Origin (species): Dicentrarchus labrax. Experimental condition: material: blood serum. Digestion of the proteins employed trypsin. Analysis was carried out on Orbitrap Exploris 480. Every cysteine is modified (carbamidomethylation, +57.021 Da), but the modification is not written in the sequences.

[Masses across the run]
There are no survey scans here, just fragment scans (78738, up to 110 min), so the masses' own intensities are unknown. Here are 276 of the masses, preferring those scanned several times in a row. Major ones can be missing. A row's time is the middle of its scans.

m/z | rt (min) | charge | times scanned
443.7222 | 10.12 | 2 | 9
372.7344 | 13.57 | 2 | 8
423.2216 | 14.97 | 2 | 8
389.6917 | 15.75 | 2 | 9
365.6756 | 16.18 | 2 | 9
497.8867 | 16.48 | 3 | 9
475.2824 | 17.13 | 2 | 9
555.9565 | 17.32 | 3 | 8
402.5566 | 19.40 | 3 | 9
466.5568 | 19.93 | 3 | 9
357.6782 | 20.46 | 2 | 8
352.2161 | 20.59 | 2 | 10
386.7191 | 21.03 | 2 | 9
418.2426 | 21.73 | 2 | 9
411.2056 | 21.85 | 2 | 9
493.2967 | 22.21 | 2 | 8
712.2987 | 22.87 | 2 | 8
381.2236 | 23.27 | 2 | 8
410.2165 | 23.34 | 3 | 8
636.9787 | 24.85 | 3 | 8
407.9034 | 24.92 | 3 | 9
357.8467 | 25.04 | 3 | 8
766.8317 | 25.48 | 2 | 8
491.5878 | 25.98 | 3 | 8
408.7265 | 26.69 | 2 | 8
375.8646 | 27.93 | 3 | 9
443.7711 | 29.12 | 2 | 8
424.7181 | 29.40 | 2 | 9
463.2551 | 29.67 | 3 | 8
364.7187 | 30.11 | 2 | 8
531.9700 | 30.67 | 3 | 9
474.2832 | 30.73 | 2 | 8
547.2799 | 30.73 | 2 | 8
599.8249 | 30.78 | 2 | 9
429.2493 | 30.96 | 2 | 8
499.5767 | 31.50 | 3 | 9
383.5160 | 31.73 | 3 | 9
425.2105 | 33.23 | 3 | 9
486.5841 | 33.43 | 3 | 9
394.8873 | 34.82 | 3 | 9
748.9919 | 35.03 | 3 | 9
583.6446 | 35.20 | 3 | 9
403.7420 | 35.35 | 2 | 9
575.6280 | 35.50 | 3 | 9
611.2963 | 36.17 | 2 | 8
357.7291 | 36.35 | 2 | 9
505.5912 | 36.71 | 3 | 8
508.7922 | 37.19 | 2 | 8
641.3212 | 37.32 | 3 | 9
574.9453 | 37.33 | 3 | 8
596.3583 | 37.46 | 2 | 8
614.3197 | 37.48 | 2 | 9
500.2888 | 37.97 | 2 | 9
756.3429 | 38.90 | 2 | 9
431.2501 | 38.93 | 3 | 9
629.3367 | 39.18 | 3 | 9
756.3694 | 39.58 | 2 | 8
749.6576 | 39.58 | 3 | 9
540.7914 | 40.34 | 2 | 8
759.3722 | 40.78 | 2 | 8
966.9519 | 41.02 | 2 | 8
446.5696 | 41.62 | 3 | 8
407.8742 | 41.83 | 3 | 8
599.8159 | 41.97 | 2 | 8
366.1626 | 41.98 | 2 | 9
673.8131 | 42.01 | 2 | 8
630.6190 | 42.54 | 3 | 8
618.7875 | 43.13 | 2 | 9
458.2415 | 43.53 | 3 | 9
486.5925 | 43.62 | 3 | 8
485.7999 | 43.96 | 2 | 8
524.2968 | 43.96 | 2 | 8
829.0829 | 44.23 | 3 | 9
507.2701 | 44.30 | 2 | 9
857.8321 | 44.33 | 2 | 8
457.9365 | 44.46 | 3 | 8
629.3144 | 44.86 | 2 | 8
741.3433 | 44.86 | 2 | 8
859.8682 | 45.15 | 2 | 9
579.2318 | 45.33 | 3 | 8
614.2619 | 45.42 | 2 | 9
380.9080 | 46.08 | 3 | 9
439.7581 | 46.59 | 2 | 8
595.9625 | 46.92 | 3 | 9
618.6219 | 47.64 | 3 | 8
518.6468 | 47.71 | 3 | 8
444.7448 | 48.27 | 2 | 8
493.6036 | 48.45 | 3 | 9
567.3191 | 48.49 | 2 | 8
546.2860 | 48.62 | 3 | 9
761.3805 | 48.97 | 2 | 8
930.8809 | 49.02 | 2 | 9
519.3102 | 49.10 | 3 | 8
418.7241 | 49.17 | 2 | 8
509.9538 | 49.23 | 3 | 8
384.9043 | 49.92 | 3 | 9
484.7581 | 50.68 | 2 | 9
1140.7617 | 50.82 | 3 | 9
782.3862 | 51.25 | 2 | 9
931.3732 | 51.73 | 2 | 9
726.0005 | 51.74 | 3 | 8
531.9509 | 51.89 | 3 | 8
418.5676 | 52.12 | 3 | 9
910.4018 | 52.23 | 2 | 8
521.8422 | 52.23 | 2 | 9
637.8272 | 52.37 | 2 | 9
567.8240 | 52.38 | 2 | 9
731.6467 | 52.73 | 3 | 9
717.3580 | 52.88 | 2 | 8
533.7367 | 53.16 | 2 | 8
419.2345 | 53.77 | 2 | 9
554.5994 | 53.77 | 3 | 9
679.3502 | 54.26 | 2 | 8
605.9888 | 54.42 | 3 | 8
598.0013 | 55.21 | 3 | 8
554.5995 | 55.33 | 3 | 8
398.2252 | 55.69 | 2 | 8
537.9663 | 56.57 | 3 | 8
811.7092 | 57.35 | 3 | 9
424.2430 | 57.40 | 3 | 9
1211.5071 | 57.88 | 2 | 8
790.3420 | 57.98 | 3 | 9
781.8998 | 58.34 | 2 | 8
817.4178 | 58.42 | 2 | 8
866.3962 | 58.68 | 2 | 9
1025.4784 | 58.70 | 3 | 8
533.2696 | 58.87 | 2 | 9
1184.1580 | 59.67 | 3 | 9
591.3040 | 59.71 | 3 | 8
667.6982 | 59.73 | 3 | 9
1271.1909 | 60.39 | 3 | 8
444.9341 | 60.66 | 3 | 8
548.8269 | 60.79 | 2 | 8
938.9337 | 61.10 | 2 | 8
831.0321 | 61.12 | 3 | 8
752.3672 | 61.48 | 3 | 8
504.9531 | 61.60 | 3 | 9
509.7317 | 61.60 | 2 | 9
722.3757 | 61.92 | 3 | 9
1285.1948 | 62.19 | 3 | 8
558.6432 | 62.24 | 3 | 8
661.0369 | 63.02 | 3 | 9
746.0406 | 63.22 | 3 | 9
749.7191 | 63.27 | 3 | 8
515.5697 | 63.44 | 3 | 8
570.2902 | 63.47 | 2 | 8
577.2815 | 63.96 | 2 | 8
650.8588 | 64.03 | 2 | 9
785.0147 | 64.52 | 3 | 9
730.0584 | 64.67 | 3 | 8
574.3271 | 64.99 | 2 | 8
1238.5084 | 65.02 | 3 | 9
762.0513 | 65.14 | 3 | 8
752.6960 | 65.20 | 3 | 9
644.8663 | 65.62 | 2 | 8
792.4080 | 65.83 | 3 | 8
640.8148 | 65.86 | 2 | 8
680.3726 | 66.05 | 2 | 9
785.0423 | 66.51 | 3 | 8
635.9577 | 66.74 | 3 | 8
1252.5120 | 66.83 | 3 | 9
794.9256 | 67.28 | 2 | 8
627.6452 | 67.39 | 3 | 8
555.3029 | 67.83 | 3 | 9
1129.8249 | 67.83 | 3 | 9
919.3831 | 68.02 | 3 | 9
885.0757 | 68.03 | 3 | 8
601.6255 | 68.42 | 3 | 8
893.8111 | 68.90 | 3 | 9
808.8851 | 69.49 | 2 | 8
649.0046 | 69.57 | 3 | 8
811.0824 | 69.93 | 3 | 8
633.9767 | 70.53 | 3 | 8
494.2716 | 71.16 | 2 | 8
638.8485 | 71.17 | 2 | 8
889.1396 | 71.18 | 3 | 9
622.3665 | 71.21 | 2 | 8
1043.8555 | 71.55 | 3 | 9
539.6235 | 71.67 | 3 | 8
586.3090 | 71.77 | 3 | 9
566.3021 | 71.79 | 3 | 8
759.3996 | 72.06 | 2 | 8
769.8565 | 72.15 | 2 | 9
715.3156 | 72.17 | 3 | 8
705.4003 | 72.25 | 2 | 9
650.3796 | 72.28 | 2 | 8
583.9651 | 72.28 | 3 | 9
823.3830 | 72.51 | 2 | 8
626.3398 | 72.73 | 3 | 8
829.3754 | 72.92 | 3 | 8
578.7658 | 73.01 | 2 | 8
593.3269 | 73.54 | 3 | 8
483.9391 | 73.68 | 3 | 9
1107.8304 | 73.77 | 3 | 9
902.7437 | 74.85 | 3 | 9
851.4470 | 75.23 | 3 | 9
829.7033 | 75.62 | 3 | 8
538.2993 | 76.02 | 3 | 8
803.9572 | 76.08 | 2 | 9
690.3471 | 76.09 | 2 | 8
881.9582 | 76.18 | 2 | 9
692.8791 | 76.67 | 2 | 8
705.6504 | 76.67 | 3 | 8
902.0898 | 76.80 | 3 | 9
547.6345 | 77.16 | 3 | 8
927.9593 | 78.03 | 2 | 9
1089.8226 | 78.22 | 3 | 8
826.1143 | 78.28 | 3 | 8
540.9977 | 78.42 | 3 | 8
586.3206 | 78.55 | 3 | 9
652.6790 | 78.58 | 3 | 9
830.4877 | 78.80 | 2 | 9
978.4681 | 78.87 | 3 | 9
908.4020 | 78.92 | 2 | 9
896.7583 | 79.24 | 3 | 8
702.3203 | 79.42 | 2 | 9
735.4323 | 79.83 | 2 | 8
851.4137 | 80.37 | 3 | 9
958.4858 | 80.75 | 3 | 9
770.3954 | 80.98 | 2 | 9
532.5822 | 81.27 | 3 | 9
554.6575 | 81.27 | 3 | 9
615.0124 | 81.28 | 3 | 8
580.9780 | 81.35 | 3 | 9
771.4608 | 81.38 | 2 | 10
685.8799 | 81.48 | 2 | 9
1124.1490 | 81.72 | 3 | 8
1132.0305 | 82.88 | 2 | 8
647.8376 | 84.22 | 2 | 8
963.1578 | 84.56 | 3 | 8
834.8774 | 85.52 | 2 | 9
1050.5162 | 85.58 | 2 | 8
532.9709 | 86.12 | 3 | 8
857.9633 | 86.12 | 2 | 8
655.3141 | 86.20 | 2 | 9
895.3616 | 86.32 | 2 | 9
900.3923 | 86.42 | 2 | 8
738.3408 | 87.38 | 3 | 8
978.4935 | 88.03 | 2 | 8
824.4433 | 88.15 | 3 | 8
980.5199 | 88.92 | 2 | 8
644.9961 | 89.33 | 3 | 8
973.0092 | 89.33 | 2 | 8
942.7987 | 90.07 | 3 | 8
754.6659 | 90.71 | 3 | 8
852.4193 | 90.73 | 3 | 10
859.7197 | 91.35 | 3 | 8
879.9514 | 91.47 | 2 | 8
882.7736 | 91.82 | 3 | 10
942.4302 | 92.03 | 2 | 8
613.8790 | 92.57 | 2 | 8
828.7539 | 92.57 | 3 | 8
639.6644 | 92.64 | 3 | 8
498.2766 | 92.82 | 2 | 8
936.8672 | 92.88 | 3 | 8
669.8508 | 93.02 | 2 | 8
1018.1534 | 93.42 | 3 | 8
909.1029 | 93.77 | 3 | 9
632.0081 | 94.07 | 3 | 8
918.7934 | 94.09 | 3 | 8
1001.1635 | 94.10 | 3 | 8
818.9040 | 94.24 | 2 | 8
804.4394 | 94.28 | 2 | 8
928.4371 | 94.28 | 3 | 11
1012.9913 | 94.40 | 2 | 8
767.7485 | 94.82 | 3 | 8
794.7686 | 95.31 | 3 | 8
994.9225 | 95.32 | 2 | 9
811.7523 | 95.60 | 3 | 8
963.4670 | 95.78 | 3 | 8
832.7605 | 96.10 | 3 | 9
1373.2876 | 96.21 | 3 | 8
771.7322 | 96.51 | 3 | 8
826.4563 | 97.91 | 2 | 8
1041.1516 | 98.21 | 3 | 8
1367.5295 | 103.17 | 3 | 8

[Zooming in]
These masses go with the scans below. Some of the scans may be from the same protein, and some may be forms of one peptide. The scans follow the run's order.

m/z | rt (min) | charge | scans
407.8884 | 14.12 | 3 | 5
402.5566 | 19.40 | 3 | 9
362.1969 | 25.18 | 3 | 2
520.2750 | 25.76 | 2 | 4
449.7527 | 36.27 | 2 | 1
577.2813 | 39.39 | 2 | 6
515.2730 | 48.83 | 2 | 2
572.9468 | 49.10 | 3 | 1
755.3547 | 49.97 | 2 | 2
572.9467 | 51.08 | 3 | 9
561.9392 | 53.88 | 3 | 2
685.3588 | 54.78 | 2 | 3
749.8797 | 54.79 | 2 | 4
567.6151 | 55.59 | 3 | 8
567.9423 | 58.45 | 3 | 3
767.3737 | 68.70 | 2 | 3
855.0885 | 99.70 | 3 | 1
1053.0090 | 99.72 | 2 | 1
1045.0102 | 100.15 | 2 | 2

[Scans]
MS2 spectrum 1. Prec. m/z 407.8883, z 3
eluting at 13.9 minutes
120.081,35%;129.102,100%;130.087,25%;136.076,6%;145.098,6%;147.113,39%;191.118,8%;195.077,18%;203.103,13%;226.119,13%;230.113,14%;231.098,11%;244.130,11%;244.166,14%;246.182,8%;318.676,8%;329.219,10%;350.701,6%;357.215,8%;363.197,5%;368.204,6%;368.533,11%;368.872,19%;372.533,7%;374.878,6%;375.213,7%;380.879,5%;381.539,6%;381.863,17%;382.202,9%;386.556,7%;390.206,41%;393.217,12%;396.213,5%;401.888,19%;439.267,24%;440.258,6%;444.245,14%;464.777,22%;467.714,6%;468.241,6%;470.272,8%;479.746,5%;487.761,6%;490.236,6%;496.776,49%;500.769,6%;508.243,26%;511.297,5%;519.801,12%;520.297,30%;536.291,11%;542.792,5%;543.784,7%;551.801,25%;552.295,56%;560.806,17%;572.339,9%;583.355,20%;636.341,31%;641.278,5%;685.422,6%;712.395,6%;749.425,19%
Proposed peptide: TQN(+0.98)KIKDM(+15.99)VK
Reliability: probable
Protein: Serpin domain-containing protein (LOC127368456, A0A8C4H2Q1)
Peaks accounted for: 147.113: y1; 246.182: y2; 393.217: y3; 508.243: y4; 636.341: y5; 318.676: y5^2+; 749.425: y6; 375.213: y6^2+; 439.267: y7^2+; 496.776: y8^2+; 560.806: y9^2+; 230.113: b2; 129.102: y1-H2O; 130.087: y1-NH3; 329.219: y3-CH4SO; 444.245: y4-CH4SO; 490.236: y4-H2O; 572.339: y5-CH4SO; 685.422: y6-CH4SO; 464.777: y8-CH4SO^2+; 551.801: y9-H2O^2+; 552.295: y9-NH3^2+; 479.746: b8-H2O^2+; 386.556: precursor-CH4SO^3+; 401.888: precursor-H2O^3+; 244.130: internal N(+0.98)K; 357.215: internal N(+0.98)KI

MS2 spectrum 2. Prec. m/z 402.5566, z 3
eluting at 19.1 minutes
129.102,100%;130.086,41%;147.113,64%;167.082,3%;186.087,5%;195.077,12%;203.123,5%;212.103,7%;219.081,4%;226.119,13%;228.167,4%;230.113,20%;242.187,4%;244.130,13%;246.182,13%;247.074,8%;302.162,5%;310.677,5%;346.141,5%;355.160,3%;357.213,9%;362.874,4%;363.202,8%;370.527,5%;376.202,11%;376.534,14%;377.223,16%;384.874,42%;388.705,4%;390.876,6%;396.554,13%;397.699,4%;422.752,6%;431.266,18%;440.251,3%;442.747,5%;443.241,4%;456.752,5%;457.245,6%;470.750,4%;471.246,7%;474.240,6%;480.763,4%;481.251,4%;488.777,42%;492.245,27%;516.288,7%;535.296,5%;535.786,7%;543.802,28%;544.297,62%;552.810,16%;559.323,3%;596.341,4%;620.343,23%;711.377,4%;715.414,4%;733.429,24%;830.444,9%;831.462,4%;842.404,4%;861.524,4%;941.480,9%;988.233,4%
Relative to scan 1, the neutral mass is about 16.00 Da lighter. Shared peaks include scan 1's b2, y1 and y2. Shifted by that mass, divided by the ion's charge: that scan's y3 to 377.223, y4 to 492.245, y5 to 620.343, y5^2+ to 310.677, y6 to 733.429.
Proposed peptide: TQN(+0.98)KIKDMVK
Reliability: secure
Protein: Serpin domain-containing protein (LOC127368456, A0A8C4H2Q1)
Peaks accounted for: 147.113: y1; 246.182: y2; 377.223: y3; 492.245: y4; 620.343: y5; 310.677: y5^2+; 733.429: y6; 861.524: y7; 431.266: y7^2+; 488.777: y8^2+; 552.810: y9^2+; 230.113: b2; 129.102: y1-H2O; 130.086: y1-NH3; 474.240: y4-H2O; 302.162: y5-NH3^2+; 715.414: y6-H2O; 422.752: y7-NH3^2+; 543.802: y9-H2O^2+; 544.297: y9-NH3^2+; 212.103: b2-H2O; 396.554: precursor-H2O^3+; 219.081: internal DM-CO; 242.187: internal KI; 244.130: internal N(+0.98)K; 247.074: internal DM; 346.141: internal DMV; 357.213: internal N(+0.98)KI

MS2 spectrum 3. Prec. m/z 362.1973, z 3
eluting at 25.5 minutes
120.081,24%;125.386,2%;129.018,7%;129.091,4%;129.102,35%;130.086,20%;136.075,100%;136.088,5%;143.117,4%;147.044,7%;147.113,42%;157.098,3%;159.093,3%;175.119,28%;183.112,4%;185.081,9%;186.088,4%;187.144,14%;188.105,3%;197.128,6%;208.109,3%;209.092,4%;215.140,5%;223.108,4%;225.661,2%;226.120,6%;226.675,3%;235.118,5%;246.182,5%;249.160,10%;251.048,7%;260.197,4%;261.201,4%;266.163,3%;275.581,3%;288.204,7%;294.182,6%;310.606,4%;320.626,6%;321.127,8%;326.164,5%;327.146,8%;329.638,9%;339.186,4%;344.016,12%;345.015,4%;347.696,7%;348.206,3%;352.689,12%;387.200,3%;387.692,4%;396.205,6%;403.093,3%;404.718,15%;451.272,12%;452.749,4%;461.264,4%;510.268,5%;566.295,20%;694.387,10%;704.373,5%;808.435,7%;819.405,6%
Proposed peptide: YINKDYLR
Reliability: secure
Protein: Serpin domain-containing protein (LOC127368456, A0A8C4H2Q1)
Peaks accounted for: 175.119: y1; 288.204: y2; 451.272: y3; 566.295: y4; 694.387: y5; 347.696: y5^2+; 808.435: y6; 404.718: y6^2+; 461.264: y7^2+; 339.186: y5-NH3^2+; 396.205: y6-NH3^2+; 452.749: y7-NH3^2+; 249.160: a2; 136.075: imm. Y

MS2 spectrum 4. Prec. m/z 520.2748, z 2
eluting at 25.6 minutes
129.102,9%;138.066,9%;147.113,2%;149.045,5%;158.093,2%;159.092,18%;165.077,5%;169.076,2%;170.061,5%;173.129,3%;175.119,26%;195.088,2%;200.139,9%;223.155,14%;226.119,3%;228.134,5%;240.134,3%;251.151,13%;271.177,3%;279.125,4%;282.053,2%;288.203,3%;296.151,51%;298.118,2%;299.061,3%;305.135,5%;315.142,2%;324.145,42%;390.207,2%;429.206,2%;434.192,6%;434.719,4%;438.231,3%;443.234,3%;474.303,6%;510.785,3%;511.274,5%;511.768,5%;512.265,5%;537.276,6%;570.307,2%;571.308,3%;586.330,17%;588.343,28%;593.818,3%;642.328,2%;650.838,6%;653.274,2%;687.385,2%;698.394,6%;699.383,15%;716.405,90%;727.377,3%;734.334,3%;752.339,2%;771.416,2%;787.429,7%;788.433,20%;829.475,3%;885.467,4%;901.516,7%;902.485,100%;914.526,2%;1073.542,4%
Proposed peptide: HWQNSVLR
Reliability: secure
Protein: Serpin domain-containing protein (LOC127368456, A0A8C4H2Q1)
Peaks accounted for: 175.119: y1; 288.203: y2; 474.303: y4; 588.343: y5; 716.405: y6; 902.485: y7; 324.145: b2; 653.274: b5; 158.093: y1-NH3; 271.177: y2-NH3; 698.394: y6-H2O; 699.383: y6-NH3; 443.234: y7-NH3^2+; 434.192: b3-H2O; 734.334: b6-H2O; 296.151: a2; 511.274: precursor-H2O^2+; 429.206: internal QNSV; 159.092: imm. W

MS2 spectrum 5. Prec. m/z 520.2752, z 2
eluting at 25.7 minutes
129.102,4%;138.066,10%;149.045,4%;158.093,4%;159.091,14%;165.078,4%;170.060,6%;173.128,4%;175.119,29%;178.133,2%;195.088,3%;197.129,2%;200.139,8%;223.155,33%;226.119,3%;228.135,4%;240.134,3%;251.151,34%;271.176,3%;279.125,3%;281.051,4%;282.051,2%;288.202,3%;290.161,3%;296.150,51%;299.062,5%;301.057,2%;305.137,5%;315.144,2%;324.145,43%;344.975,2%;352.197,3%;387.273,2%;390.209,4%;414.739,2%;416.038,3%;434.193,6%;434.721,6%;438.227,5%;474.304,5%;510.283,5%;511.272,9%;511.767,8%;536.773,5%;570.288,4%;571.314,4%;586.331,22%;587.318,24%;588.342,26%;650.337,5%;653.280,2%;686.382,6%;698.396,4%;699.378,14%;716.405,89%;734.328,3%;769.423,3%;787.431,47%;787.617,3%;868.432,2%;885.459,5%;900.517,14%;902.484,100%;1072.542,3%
The same precursor as scan 4 and at about the same time. Recurring here: that scan's b2, b5, y1, y2, y4, y5, y6 and y7.
Proposed peptide: HWQNSVLR
Reliability: secure
Protein: Serpin domain-containing protein (LOC127368456, A0A8C4H2Q1)
Peaks accounted for: 175.119: y1; 288.202: y2; 387.273: y3; 474.304: y4; 588.342: y5; 716.405: y6; 902.484: y7; 324.145: b2; 653.280: b5; 158.093: y1-NH3; 271.176: y2-NH3; 571.314: y5-NH3; 698.396: y6-H2O; 699.378: y6-NH3; 885.459: y7-NH3; 434.193: b3-H2O; 296.150: a2; 511.272: precursor-H2O^2+; 511.767: precursor-NH3^2+; 315.144: internal WQ; 159.091: imm. W
Further peaks fit a co-eluting peptide: HLTVPVSER/2 at m/z 519.29, with 251.151: b2; 352.197: b3; 587.318: y5; 686.382: y6; 787.431: y7; 900.517: y8

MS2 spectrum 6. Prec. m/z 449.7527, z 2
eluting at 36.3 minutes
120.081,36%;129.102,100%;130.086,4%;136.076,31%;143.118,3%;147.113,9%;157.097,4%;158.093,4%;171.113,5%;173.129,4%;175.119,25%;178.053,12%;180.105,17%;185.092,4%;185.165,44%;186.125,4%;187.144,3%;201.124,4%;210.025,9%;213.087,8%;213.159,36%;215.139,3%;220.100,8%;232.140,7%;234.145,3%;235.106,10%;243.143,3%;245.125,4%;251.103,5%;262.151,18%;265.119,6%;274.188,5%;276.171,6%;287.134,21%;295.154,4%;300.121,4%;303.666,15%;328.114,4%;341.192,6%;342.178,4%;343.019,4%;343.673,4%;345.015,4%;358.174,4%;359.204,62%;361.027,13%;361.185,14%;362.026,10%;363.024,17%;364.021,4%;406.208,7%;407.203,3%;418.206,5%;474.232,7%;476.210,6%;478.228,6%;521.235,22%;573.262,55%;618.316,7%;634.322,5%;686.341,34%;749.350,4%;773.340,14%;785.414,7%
Proposed peptide: IVLPDEGR
Reliability: secure
Protein: Serpin domain-containing protein (LOC127368456, A0A8C4H2Q1)
Peaks accounted for: 175.119: y1; 232.140: y2; 361.185: y3; 476.210: y4; 573.262: y5; 287.134: y5^2+; 686.341: y6; 343.673: y6^2+; 785.414: y7; 213.159: b2; 158.093: y1-NH3; 185.165: a2

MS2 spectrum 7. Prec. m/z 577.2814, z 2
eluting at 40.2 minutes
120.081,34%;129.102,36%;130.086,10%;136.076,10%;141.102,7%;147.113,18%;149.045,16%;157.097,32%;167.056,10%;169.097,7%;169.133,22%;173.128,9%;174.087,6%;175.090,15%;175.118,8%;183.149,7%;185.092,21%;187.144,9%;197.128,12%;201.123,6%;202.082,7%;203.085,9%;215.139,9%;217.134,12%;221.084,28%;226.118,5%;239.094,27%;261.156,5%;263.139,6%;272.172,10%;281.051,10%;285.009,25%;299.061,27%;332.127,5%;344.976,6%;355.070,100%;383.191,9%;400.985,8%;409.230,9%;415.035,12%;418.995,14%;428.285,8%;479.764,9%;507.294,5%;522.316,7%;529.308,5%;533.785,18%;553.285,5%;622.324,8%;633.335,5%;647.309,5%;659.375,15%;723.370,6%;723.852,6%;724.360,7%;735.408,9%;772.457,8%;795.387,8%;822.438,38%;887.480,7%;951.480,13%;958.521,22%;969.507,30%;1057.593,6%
Proposed peptide: MAEVEGYINK
Reliability: probable
Protein: Serpin domain-containing protein (LOC127368456, A0A8C4H2Q1)
Peaks accounted for: 147.113: y1; 261.156: y2; 723.370: y6; 822.438: y7; 951.480: y8; 203.085: b2; 332.127: b3; 129.102: y1-H2O; 130.086: y1-NH3; 175.090: a2; 136.076: imm. Y

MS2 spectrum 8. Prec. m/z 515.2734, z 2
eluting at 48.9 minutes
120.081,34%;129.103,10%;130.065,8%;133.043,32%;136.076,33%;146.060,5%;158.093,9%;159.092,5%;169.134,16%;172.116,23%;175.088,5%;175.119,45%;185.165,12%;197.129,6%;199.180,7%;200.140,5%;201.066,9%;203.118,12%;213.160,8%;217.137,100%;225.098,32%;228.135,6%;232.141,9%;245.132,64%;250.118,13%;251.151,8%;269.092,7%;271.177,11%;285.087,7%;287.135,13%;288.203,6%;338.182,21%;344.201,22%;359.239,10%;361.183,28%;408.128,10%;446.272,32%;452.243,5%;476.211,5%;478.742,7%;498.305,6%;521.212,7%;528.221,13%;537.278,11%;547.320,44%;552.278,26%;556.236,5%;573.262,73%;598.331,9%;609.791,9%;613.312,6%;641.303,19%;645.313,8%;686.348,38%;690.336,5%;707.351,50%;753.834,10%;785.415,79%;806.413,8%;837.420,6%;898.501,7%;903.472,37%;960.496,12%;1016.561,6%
Relative to scan 6, this peptide measures about 131.04 Da heavier. Recurring here: that scan's y1, y2, y3, y4, y5, y5^2+, y6 and y7. Moved by the same mass: scan 6's b2 to 344.201 (b3 here).
Proposed peptide: MIVLPDEGR
Reliability: secure
Protein: Serpin domain-containing protein (LOC127368456, A0A8C4H2Q1)
Peaks accounted for: 175.119: y1; 232.141: y2; 361.183: y3; 476.211: y4; 573.262: y5; 287.135: y5^2+; 686.348: y6; 785.415: y7; 898.501: y8; 245.132: b2; 344.201: b3; 158.093: y1-NH3; 556.236: y5-NH3; 837.420: b8-H2O; 217.137: a2; 185.165: internal IV-CO; 213.160: internal IV

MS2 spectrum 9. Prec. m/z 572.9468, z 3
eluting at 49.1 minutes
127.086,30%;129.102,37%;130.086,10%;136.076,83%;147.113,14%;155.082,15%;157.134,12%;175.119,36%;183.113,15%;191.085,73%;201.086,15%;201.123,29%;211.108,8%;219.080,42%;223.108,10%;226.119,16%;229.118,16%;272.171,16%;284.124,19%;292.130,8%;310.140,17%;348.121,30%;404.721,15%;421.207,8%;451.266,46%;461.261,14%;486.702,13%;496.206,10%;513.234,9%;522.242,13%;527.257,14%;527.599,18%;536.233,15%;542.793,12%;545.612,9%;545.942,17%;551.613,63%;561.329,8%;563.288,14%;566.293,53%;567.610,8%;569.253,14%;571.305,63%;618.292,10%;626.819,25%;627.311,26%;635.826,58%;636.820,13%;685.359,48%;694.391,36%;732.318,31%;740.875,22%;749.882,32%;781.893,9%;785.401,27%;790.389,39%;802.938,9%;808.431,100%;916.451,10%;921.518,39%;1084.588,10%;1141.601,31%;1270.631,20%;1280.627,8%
Against scan 3, this peptide measures about 632.25 Da heavier. Shared peaks include scan 3's y1, y3, y4, y5, y6, y6^2+ and y7^2+.
Proposed peptide: M(+15.99)AEVEGYINKDYLR
Reliability: secure
Protein: Serpin domain-containing protein (LOC127368456, A0A8C4H2Q1)
Peaks accounted for: 175.119: y1; 451.266: y3; 566.293: y4; 694.391: y5; 808.431: y6; 404.721: y6^2+; 921.518: y7; 461.261: y7^2+; 1084.588: y8; 542.793: y8^2+; 1141.601: y9; 571.305: y9^2+; 635.826: y10^2+; 685.359: y11^2+; 749.882: y12^2+; 785.401: y13^2+; 219.080: b2; 348.121: b3; 626.819: y10-H2O^2+; 627.311: y10-NH3^2+; 740.875: y12-H2O^2+; 155.082: b2-CH4SO; 284.124: b3-CH4SO; 569.253: b6-CH4SO; 732.318: b7-CH4SO; 191.085: a2; 551.613: precursor-CH4SO^3+; 201.086: internal AE; 201.123: internal EV-CO; 211.108: internal EV-H2O; 229.118: internal EV; 136.076: imm. Y

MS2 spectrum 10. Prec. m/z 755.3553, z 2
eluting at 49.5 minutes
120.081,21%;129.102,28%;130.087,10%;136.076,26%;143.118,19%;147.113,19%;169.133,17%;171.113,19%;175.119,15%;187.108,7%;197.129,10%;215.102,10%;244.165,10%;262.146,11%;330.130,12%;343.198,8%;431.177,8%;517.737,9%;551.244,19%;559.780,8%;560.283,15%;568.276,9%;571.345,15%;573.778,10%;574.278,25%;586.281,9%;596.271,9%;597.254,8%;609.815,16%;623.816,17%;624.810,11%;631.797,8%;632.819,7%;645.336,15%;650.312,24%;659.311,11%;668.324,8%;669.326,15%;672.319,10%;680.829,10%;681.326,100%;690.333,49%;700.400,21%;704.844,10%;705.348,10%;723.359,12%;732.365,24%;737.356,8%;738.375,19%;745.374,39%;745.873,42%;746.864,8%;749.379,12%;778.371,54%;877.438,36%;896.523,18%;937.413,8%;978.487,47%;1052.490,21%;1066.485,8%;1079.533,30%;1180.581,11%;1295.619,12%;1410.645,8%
Proposed peptide: VDDTTTVQVNMMR
Reliability: secure
Protein: Serpin domain-containing protein (LOC127368456, A0A8C4H2Q1)
Peaks accounted for: 175.119: y1; 551.244: y4; 650.312: y5; 778.371: y6; 877.438: y7; 978.487: y8; 1079.533: y9; 1180.581: y10; 1295.619: y11; 1410.645: y12; 215.102: b2; 330.130: b3; 431.177: b4; 187.108: a2

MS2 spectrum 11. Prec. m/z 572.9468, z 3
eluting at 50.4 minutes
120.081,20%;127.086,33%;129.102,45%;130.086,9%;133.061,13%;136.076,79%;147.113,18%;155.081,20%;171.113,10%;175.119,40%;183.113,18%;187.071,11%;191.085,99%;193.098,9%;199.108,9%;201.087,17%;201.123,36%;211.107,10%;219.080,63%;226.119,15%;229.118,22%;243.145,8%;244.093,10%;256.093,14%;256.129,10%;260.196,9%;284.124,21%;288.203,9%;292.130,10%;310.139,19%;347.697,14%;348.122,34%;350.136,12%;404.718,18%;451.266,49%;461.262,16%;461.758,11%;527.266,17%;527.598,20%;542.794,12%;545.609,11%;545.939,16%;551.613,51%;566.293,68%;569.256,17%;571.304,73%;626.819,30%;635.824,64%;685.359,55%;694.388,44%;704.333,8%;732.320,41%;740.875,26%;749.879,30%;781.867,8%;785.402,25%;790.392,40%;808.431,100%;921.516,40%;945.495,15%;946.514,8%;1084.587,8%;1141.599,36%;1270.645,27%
The same precursor as scan 9. The peaks in common include scan 9's y8, y8^2+, y9, y9^2+, y10^2+, y11^2+, y12^2+ and y13^2+.
Proposed peptide: M(+15.99)AEVEGYINKDYLR
Reliability: secure
Protein: Serpin domain-containing protein (LOC127368456, A0A8C4H2Q1)
Peaks accounted for: 175.119: y1; 288.203: y2; 451.266: y3; 566.293: y4; 694.388: y5; 347.697: y5^2+; 808.431: y6; 404.718: y6^2+; 921.516: y7; 461.262: y7^2+; 1084.587: y8; 542.794: y8^2+; 1141.599: y9; 571.304: y9^2+; 1270.645: y10; 635.824: y10^2+; 685.359: y11^2+; 749.879: y12^2+; 785.402: y13^2+; 219.080: b2; 348.122: b3; 626.819: y10-H2O^2+; 740.875: y12-H2O^2+; 155.081: b2-CH4SO; 284.124: b3-CH4SO; 569.256: b6-CH4SO; 732.320: b7-CH4SO; 191.085: a2; 551.613: precursor-CH4SO^3+; 187.071: internal EG; 201.087: internal AE; 201.123: internal EV-CO; 211.107: internal EV-H2O; 229.118: internal EV; 243.145: internal NK; 350.136: internal EGY; 136.076: imm. Y

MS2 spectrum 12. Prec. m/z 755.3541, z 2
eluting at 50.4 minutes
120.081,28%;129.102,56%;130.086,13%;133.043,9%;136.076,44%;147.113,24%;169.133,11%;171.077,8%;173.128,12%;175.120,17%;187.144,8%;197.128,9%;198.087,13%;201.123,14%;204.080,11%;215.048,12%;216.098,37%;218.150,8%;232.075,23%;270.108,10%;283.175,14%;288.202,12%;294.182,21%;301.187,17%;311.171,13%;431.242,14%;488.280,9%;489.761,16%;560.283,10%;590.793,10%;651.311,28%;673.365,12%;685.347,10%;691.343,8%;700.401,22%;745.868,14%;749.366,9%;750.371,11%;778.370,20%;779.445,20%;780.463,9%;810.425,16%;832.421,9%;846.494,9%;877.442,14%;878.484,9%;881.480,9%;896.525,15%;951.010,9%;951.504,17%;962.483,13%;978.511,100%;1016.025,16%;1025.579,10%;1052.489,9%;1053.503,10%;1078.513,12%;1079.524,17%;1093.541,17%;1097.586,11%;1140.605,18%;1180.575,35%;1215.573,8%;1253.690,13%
Same precursor as scan 10. The peaks in common include scan 10's y1, y6, y7, y9 and y10.
Proposed peptide: VDDTTTVQVNMMR
Reliability: probable
Protein: Serpin domain-containing protein (LOC127368456, A0A8C4H2Q1)
Peaks accounted for: 175.120: y1; 778.370: y6; 877.442: y7; 1079.524: y9; 1180.575: y10; 590.793: y10^2+

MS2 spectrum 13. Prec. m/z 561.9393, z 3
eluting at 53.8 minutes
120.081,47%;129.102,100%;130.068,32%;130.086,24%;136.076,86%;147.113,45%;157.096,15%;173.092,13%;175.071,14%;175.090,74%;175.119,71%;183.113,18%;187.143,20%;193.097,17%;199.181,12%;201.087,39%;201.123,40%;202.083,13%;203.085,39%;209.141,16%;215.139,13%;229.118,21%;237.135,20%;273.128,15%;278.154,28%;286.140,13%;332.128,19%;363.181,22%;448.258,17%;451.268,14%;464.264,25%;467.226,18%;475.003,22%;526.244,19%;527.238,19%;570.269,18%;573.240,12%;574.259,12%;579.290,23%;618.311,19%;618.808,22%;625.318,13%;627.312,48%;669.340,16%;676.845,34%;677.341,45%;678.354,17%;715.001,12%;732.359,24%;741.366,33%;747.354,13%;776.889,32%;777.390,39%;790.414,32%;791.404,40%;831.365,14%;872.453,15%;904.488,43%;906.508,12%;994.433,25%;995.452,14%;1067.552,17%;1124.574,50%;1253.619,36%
Compared with scan 7, this peptide measures about 530.25 Da heavier. Shared peaks include that scan's b2 and b3. Moved by the same mass: scan 7's y2 to 791.404 (y6 here), y6 to 1253.619 (y10 here).
Proposed peptide: MAEVEGYIN(-17.03)KDYLR
Reliability: favoured
Protein: Serpin domain-containing protein (LOC127368456, A0A8C4H2Q1), if the peptide is right
Peaks accounted for: 175.119: y1; 451.268: y3; 791.404: y6; 904.488: y7; 1067.552: y8; 1124.574: y9; 1253.619: y10; 627.312: y10^2+; 676.845: y11^2+; 741.366: y12^2+; 776.889: y13^2+; 203.085: b2; 332.128: b3; 618.311: y10-H2O^2+; 732.359: y12-H2O^2+; 175.090: a2; 173.092: internal AE-CO; 201.087: internal AE; 201.123: internal EV-CO; 229.118: internal EV; 286.140: internal VEG; 136.076: imm. Y; 618.808: y10-H2O^2+ M+1; 677.341: y11^2+ M+1; 777.390: y13^2+ M+1

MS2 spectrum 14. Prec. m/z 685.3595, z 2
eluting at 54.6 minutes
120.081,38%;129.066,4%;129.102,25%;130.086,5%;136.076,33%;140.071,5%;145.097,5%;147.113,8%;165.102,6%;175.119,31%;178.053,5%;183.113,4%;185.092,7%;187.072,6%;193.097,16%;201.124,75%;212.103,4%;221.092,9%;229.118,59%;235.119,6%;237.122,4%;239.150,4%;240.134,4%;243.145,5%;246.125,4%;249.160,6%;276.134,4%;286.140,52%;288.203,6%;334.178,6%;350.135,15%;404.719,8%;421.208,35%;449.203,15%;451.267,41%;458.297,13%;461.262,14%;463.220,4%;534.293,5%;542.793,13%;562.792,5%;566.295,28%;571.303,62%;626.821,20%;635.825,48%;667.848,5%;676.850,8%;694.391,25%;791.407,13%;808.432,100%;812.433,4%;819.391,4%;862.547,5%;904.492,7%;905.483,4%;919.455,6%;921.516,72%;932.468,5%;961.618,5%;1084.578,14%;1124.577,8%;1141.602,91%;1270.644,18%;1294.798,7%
Compared with scan 3, this peptide measures about 285.13 Da heavier. Recurring here: scan 3's y1, y2, y3, y4, y5, y6, y6^2+ and y7^2+.
Proposed peptide: VEGYINKDYLR
Reliability: secure
Protein: Serpin domain-containing protein (LOC127368456, A0A8C4H2Q1)
Peaks accounted for: 175.119: y1; 288.203: y2; 451.267: y3; 566.295: y4; 694.391: y5; 808.432: y6; 404.719: y6^2+; 921.516: y7; 461.262: y7^2+; 1084.578: y8; 542.793: y8^2+; 1141.602: y9; 571.303: y9^2+; 1270.644: y10; 635.825: y10^2+; 229.118: b2; 286.140: b3; 449.203: b4; 919.455: b8; 791.407: y6-NH3; 904.492: y7-NH3; 1124.577: y9-NH3; 562.792: y9-NH3^2+; 626.821: y10-H2O^2+; 201.124: a2; 421.208: a4; 676.850: precursor-NH3^2+; 187.072: internal EG; 193.097: internal GY-CO; 221.092: internal GY; 243.145: internal NK; 334.178: internal GYI; 350.135: internal EGY; 463.220: internal EGYI; 136.076: imm. Y

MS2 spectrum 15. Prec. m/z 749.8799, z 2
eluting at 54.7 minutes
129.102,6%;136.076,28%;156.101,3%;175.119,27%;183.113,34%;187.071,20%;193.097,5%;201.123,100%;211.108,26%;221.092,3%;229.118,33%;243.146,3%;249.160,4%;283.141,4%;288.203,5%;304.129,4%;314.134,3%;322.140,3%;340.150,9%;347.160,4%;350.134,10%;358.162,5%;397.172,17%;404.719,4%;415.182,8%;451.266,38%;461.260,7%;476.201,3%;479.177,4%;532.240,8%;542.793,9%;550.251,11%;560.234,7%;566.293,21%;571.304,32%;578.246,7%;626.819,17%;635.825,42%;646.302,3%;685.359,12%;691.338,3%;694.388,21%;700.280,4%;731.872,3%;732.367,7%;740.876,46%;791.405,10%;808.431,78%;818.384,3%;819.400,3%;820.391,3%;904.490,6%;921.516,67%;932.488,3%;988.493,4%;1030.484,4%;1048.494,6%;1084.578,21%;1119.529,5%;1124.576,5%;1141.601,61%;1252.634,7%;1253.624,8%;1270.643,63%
Relative to scan 14, the neutral mass is about 129.04 Da heavier. Shared peaks include that scan's y7, y7^2+, y8, y8^2+, y9, y9^2+, y10 and y10^2+. Shifted by that mass: scan 14's b2 to 358.162 (b3 here), b3 to 415.182 (b4 here), b4 to 578.246 (b5 here), b8 to 1048.494 (b9 here).
Proposed peptide: EVEGYINKDYLR
Reliability: secure
Protein: Serpin domain-containing protein (LOC127368456, A0A8C4H2Q1)
Peaks accounted for: 175.119: y1; 288.203: y2; 451.266: y3; 566.293: y4; 694.388: y5; 808.431: y6; 404.719: y6^2+; 921.516: y7; 461.260: y7^2+; 1084.578: y8; 542.793: y8^2+; 1141.601: y9; 571.304: y9^2+; 1270.643: y10; 635.825: y10^2+; 685.359: y11^2+; 229.118: b2; 358.162: b3; 415.182: b4; 578.246: b5; 1048.494: b9; 791.405: y6-NH3; 904.490: y7-NH3; 1124.576: y9-NH3; 1252.634: y10-H2O; 1253.624: y10-NH3; 626.819: y10-H2O^2+; 211.108: b2-H2O; 340.150: b3-H2O; 397.172: b4-H2O; 560.234: b5-H2O; 1030.484: b9-H2O; 201.123: a2; 550.251: a5; 740.876: precursor-H2O^2+; 187.071: internal EG; 193.097: internal GY-CO; 221.092: internal GY; 243.146: internal NK; 350.134: internal EGY; 136.076: imm. Y

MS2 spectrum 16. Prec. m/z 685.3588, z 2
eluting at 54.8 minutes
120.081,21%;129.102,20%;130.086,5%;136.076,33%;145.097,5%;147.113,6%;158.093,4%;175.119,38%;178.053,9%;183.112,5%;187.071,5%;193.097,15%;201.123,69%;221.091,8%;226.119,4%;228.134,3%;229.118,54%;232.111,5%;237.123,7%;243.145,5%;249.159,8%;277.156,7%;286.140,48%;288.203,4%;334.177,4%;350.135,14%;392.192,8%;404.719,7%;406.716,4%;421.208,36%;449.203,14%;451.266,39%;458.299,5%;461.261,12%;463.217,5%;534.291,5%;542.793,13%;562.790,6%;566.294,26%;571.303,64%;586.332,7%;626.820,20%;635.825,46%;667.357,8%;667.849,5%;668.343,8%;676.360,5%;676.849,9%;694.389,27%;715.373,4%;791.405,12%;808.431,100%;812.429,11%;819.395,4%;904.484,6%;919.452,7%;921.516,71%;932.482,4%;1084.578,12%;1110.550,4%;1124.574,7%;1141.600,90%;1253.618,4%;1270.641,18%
Same precursor as scan 14 and at about the same time. Recurring here: scan 14's y7, y7^2+, y8, y8^2+, y9, y9^2+, y10 and y10^2+.
Proposed peptide: VEGYINKDYLR
Reliability: secure
Protein: Serpin domain-containing protein (LOC127368456, A0A8C4H2Q1)
Peaks accounted for: 175.119: y1; 288.203: y2; 451.266: y3; 566.294: y4; 694.389: y5; 808.431: y6; 404.719: y6^2+; 921.516: y7; 461.261: y7^2+; 1084.578: y8; 542.793: y8^2+; 1141.600: y9; 571.303: y9^2+; 1270.641: y10; 635.825: y10^2+; 229.118: b2; 286.140: b3; 449.203: b4; 919.452: b8; 158.093: y1-NH3; 791.405: y6-NH3; 904.484: y7-NH3; 1124.574: y9-NH3; 562.790: y9-NH3^2+; 1253.618: y10-NH3; 626.820: y10-H2O^2+; 201.123: a2; 421.208: a4; 676.360: precursor-H2O^2+; 676.849: precursor-NH3^2+; 187.071: internal EG; 193.097: internal GY-CO; 221.091: internal GY; 228.134: internal IN; 243.145: internal NK; 249.159: internal YI-CO; 277.156: internal YI; 334.177: internal GYI; 350.135: internal EGY; 463.217: internal EGYI; 136.076: imm. Y

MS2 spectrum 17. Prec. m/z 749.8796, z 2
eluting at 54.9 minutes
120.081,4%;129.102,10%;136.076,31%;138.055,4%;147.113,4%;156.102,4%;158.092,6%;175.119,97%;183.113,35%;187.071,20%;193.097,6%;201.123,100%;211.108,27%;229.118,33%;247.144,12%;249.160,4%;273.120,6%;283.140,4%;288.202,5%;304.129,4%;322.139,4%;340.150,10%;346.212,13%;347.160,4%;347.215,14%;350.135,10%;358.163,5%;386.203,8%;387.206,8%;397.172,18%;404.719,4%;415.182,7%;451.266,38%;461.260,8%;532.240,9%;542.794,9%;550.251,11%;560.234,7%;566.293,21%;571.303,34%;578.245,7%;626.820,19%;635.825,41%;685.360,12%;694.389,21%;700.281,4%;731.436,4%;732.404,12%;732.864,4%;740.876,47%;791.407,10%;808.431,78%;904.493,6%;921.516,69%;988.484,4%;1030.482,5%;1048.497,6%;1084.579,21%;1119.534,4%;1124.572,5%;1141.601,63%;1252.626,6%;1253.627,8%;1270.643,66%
Same precursor as scan 15 and at about the same time. Recurring here: scan 15's y7^2+, y8, y8^2+, y9, y9^2+, y10, y10^2+ and y11^2+.
Proposed peptide: EVEGYINKDYLR
Reliability: secure
Protein: Serpin domain-containing protein (LOC127368456, A0A8C4H2Q1)
Peaks accounted for: 175.119: y1; 288.202: y2; 451.266: y3; 566.293: y4; 694.389: y5; 808.431: y6; 404.719: y6^2+; 921.516: y7; 461.260: y7^2+; 1084.579: y8; 542.794: y8^2+; 1141.601: y9; 571.303: y9^2+; 1270.643: y10; 635.825: y10^2+; 685.360: y11^2+; 229.118: b2; 358.163: b3; 415.182: b4; 578.245: b5; 1048.497: b9; 158.092: y1-NH3; 791.407: y6-NH3; 904.493: y7-NH3; 1124.572: y9-NH3; 1252.626: y10-H2O; 1253.627: y10-NH3; 626.820: y10-H2O^2+; 211.108: b2-H2O; 340.150: b3-H2O; 397.172: b4-H2O; 560.234: b5-H2O; 1030.482: b9-H2O; 201.123: a2; 550.251: a5; 740.876: precursor-H2O^2+; 187.071: internal EG; 350.135: internal EGY; 136.076: imm. Y

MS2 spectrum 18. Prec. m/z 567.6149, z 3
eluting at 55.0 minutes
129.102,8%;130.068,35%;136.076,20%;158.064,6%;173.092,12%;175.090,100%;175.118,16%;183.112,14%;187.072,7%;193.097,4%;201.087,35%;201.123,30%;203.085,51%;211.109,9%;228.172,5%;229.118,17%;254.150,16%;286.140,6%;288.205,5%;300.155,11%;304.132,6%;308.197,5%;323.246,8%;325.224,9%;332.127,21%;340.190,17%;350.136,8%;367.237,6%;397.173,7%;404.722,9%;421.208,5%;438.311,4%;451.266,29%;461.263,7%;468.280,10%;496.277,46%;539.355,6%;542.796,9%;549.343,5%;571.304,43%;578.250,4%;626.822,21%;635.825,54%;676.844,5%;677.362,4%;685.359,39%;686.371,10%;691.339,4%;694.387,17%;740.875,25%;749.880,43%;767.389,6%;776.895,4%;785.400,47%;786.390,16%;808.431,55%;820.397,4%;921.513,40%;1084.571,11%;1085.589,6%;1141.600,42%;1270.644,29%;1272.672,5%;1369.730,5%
Compared with scan 9, the neutral mass is about 16.00 Da lighter. Shared peaks include that scan's y8, y8^2+, y9, y9^2+, y10^2+, y11^2+, y12^2+ and y13^2+. Shifted by that mass: scan 9's b2 to 203.085, b3 to 332.127.
Proposed peptide: MAEVEGYINKDYLR
Reliability: secure
Protein: Serpin domain-containing protein (LOC127368456, A0A8C4H2Q1)
Peaks accounted for: 175.118: y1; 288.205: y2; 451.266: y3; 694.387: y5; 808.431: y6; 404.722: y6^2+; 921.513: y7; 461.263: y7^2+; 1084.571: y8; 542.796: y8^2+; 1141.600: y9; 571.304: y9^2+; 1270.644: y10; 635.825: y10^2+; 685.359: y11^2+; 749.880: y12^2+; 785.400: y13^2+; 203.085: b2; 332.127: b3; 677.362: y5-NH3; 626.822: y10-H2O^2+; 676.844: y11-NH3^2+; 740.875: y12-H2O^2+; 175.090: a2; 304.132: a3; 173.092: internal AE-CO; 187.072: internal EG; 201.087: internal AE; 201.123: internal EV-CO; 211.109: internal EV-H2O; 229.118: internal EV; 286.140: internal VEG; 300.155: internal AEV; 350.136: internal EGY; 136.076: imm. Y

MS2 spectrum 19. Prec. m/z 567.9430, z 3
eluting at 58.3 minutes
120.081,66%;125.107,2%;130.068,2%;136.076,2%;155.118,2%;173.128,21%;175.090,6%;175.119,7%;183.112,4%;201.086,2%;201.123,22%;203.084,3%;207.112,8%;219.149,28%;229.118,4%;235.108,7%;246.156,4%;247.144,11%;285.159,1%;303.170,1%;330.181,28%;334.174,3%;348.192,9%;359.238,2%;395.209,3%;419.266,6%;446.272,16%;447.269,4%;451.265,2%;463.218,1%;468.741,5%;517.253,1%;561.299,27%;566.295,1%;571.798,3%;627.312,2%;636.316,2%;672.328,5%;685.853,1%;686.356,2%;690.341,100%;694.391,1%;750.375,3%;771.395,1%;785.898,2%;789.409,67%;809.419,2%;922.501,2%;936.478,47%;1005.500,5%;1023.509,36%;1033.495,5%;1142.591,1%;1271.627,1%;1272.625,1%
Against scan 18, the neutral mass is about 0.98 Da heavier. The peaks in common include scan 18's b2, y1, y3 and y5. Moved by the same mass, divided by the ion's charge: scan 18's y6 to 809.419, y7 to 922.501, y9 to 1142.591, y9^2+ to 571.798, y10 to 1271.627.
Proposed peptide: MAEVEGYIN(+0.98)KDYLR
Reliability: probable
Protein: Serpin domain-containing protein (LOC127368456, A0A8C4H2Q1)
Peaks accounted for: 175.119: y1; 451.265: y3; 566.295: y4; 694.391: y5; 809.419: y6; 922.501: y7; 1142.591: y9; 571.798: y9^2+; 1271.627: y10; 636.316: y10^2+; 685.853: y11^2+; 750.375: y12^2+; 785.898: y13^2+; 203.084: b2; 627.312: y10-H2O^2+; 175.090: a2; 136.076: imm. Y; 686.356: y11^2+ M+1; 1272.625: y10 M+1

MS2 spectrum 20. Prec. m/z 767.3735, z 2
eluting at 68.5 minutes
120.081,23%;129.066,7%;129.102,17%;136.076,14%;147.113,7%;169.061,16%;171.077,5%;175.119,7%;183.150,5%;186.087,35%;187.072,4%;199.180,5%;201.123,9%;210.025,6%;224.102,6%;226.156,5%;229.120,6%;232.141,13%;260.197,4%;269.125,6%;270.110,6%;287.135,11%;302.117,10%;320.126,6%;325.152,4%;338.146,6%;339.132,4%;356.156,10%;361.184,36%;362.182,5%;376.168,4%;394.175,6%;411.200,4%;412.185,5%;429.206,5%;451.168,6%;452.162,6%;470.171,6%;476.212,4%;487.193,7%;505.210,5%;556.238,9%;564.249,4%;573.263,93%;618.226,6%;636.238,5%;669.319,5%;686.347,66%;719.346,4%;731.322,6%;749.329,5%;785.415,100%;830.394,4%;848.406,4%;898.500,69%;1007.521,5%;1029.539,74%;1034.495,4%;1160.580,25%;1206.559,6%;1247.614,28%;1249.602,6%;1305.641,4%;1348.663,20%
Relative to scan 8, the neutral mass is about 504.20 Da heavier. The peaks in common include scan 8's y1, y2, y3, y4, y5, y6, y7 and y8. Shifted by that mass: scan 8's b2 to 749.329 (b7 here), b3 to 848.406 (b8 here).
Proposed peptide: GQTSMMIVLPDEGR
Reliability: secure
Protein: Serpin domain-containing protein (LOC127368456, A0A8C4H2Q1)
Peaks accounted for: 175.119: y1; 232.141: y2; 361.184: y3; 476.212: y4; 573.263: y5; 686.347: y6; 785.415: y7; 898.500: y8; 1029.539: y9; 1160.580: y10; 1247.614: y11; 1348.663: y12; 186.087: b2; 287.135: b3; 505.210: b5; 749.329: b7; 848.406: b8; 556.238: y5-NH3; 669.319: y6-NH3; 169.061: b2-NH3; 269.125: b3-H2O; 270.110: b3-NH3; 356.156: b4-H2O; 487.193: b5-H2O; 731.322: b7-H2O; 830.394: b8-H2O; 187.072: internal EG; 302.117: internal TSM-H2O; 320.126: internal TSM; 451.168: internal TSMM

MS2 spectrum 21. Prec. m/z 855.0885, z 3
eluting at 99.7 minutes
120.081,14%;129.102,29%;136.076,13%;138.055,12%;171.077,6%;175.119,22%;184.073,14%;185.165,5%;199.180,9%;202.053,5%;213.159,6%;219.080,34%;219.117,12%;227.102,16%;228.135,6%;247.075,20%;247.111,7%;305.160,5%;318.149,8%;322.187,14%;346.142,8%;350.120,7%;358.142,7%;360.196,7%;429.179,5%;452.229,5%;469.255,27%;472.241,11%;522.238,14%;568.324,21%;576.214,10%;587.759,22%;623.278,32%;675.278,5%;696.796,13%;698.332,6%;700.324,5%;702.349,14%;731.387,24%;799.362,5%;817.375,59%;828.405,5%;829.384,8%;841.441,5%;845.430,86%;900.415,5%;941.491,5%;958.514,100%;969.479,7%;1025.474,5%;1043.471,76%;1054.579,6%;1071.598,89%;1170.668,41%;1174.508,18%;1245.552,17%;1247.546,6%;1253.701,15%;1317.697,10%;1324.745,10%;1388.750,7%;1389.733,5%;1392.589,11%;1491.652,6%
Proposed peptide: DMVKDLDPEMAMVLINYVYFR at M+1
Reliability: probable
Protein: Serpin domain-containing protein (LOC127368456, A0A8C4H2Q1)
Peaks accounted for: 175.119: y1; 322.187: y2; 1317.697: y10; 1388.750: y11; 247.075: b2; 346.142: b3; 702.349: b6; 817.375: b7; 1043.471: b9; 522.238: b9^2+; 1174.508: b10; 587.759: b10^2+; 1245.552: b11; 623.278: b11^2+; 305.160: y2-NH3; 799.362: b7-H2O; 219.080: a2; 318.149: a3; 358.142: internal PEM; 429.179: internal PEMA; 472.241: internal KDLD; 120.081: imm. F; 136.076: imm. Y

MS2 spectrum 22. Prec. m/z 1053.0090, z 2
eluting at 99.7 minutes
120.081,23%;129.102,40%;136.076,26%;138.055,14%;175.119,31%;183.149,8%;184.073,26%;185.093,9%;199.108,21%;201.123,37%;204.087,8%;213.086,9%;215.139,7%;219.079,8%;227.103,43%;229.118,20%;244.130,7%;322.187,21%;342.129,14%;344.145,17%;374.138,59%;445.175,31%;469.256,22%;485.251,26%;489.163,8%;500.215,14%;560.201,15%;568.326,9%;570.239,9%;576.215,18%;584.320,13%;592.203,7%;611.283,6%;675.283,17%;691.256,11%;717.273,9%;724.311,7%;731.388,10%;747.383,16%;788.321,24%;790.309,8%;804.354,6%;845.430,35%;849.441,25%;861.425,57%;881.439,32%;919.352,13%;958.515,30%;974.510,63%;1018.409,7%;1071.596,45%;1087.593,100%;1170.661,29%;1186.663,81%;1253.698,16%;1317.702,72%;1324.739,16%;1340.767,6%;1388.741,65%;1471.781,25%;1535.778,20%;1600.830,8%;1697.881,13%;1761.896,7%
Proposed peptide: DLDPEM(+15.99)AMVLINYVYFR
Reliability: secure
Protein: Serpin domain-containing protein (LOC127368456, A0A8C4H2Q1)
Peaks accounted for: 175.119: y1; 322.187: y2; 485.251: y3; 584.320: y4; 747.383: y5; 861.425: y6; 974.510: y7; 1087.593: y8; 1186.663: y9; 1317.702: y10; 1388.741: y11; 1535.778: y12; 881.439: y14^2+; 229.118: b2; 344.145: b3; 570.239: b5; 717.273: b6; 919.352: b8; 1471.781: y12-CH4SO; 1697.881: y14-CH4SO; 849.441: y14-CH4SO^2+; 724.311: b7-CH4SO; 201.123: a2; 185.093: internal DP-CO; 199.108: internal PE-CO; 213.086: internal DP; 219.079: internal M(+15.99)A; 227.103: internal PE; 342.129: internal DPE; 374.138: internal PEM(+15.99); 445.175: internal PEM(+15.99)A; 489.163: internal DPEM(+15.99); 576.215: internal PEM(+15.99)AM; 675.283: internal PEM(+15.99)AMV; 120.081: imm. F; 136.076: imm. Y

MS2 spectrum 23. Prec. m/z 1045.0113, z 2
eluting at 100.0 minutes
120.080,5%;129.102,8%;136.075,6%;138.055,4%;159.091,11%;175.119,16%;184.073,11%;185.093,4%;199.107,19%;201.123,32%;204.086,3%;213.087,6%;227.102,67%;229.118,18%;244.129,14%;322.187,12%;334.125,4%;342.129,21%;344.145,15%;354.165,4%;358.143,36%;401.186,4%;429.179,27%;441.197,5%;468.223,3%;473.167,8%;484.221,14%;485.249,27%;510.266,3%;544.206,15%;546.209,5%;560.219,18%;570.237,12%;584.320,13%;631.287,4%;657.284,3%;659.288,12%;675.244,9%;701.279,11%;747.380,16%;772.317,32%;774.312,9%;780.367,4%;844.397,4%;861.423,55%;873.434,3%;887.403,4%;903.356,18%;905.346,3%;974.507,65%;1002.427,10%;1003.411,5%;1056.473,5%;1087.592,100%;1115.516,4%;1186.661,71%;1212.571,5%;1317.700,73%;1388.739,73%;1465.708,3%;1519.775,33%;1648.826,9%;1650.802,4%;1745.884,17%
Compared with scan 22, the neutral mass is about 16.00 Da lighter. Shared peaks include that scan's y4, y5, y6, y7, y8, y9, y10 and y11. Moved by the same mass, divided by the ion's charge: scan 22's b6 to 701.279, b8 to 903.356, y12 to 1519.775, y14^2+ to 873.434.
Proposed peptide: DLDPEMAMVLINYVYFR
Reliability: secure
Protein: Serpin domain-containing protein (LOC127368456, A0A8C4H2Q1)
Peaks accounted for: 175.119: y1; 322.187: y2; 485.249: y3; 584.320: y4; 747.380: y5; 861.423: y6; 974.507: y7; 1087.592: y8; 1186.661: y9; 1317.700: y10; 1388.739: y11; 1519.775: y12; 1648.826: y13; 1745.884: y14; 873.434: y14^2+; 229.118: b2; 344.145: b3; 441.197: b4; 570.237: b5; 701.279: b6; 772.317: b7; 903.356: b8; 1002.427: b9; 1115.516: b10; 468.223: y3-NH3; 844.397: y6-NH3; 201.123: a2; 185.093: internal DP-CO; 199.107: internal PE-CO; 213.087: internal DP; 227.102: internal PE; 334.125: internal MAM; 342.129: internal DPE; 358.143: internal PEM; 429.179: internal PEMA; 473.167: internal DPEM; 560.219: internal PEMAM; 659.288: internal PEMAMV; 120.080: imm. F; 136.075: imm. Y

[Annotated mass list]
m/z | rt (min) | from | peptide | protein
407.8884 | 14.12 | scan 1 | TQN(+0.98)KIKDM(+15.99)VK | Serpin domain-containing protein (A0A8C4H2Q1)
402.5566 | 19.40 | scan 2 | TQN(+0.98)KIKDMVK | Serpin domain-containing protein (A0A8C4H2Q1)
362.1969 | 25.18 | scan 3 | YINKDYLR | Serpin domain-containing protein (A0A8C4H2Q1)
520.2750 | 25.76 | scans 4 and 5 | HWQNSVLR | Serpin domain-containing protein (A0A8C4H2Q1)
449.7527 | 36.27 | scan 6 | IVLPDEGR | Serpin domain-containing protein (A0A8C4H2Q1)
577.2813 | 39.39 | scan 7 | MAEVEGYINK | Serpin domain-containing protein (A0A8C4H2Q1)
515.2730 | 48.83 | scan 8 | MIVLPDEGR | Serpin domain-containing protein (A0A8C4H2Q1)
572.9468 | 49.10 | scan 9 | M(+15.99)AEVEGYINKDYLR | Serpin domain-containing protein (A0A8C4H2Q1)
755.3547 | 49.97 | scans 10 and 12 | VDDTTTVQVNMMR | Serpin domain-containing protein (A0A8C4H2Q1)
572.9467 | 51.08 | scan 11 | M(+15.99)AEVEGYINKDYLR | Serpin domain-containing protein (A0A8C4H2Q1)
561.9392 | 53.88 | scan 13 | MAEVEGYIN(-17.03)KDYLR (uncertain) | Serpin domain-containing protein (A0A8C4H2Q1), if the peptide is right
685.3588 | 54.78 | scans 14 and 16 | VEGYINKDYLR | Serpin domain-containing protein (A0A8C4H2Q1)
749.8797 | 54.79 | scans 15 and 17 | EVEGYINKDYLR | Serpin domain-containing protein (A0A8C4H2Q1)
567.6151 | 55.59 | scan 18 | MAEVEGYINKDYLR | Serpin domain-containing protein (A0A8C4H2Q1)
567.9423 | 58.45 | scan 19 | MAEVEGYIN(+0.98)KDYLR | Serpin domain-containing protein (A0A8C4H2Q1)
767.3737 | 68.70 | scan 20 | GQTSMMIVLPDEGR | Serpin domain-containing protein (A0A8C4H2Q1)
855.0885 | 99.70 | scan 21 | DMVKDLDPEMAMVLINYVYFR at M+1 | Serpin domain-containing protein (A0A8C4H2Q1)
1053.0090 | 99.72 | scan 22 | DLDPEM(+15.99)AMVLINYVYFR | Serpin domain-containing protein (A0A8C4H2Q1)
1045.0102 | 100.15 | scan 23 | DLDPEMAMVLINYVYFR | Serpin domain-containing protein (A0A8C4H2Q1)

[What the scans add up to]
- Scans 1, 2, 3, 4, 5, 6, 7, 8, 9, 10, 11, 12, 14, 15, 16, 17, 18, 19, 20, 21, 22 and 23: 13 peptides of Serpin domain-containing protein (LOC127368456, A0A8C4H2Q1). These scans cover residues 182-208, 227-239 and 263-298 of its 411 residues. Scan 13 may belong here too.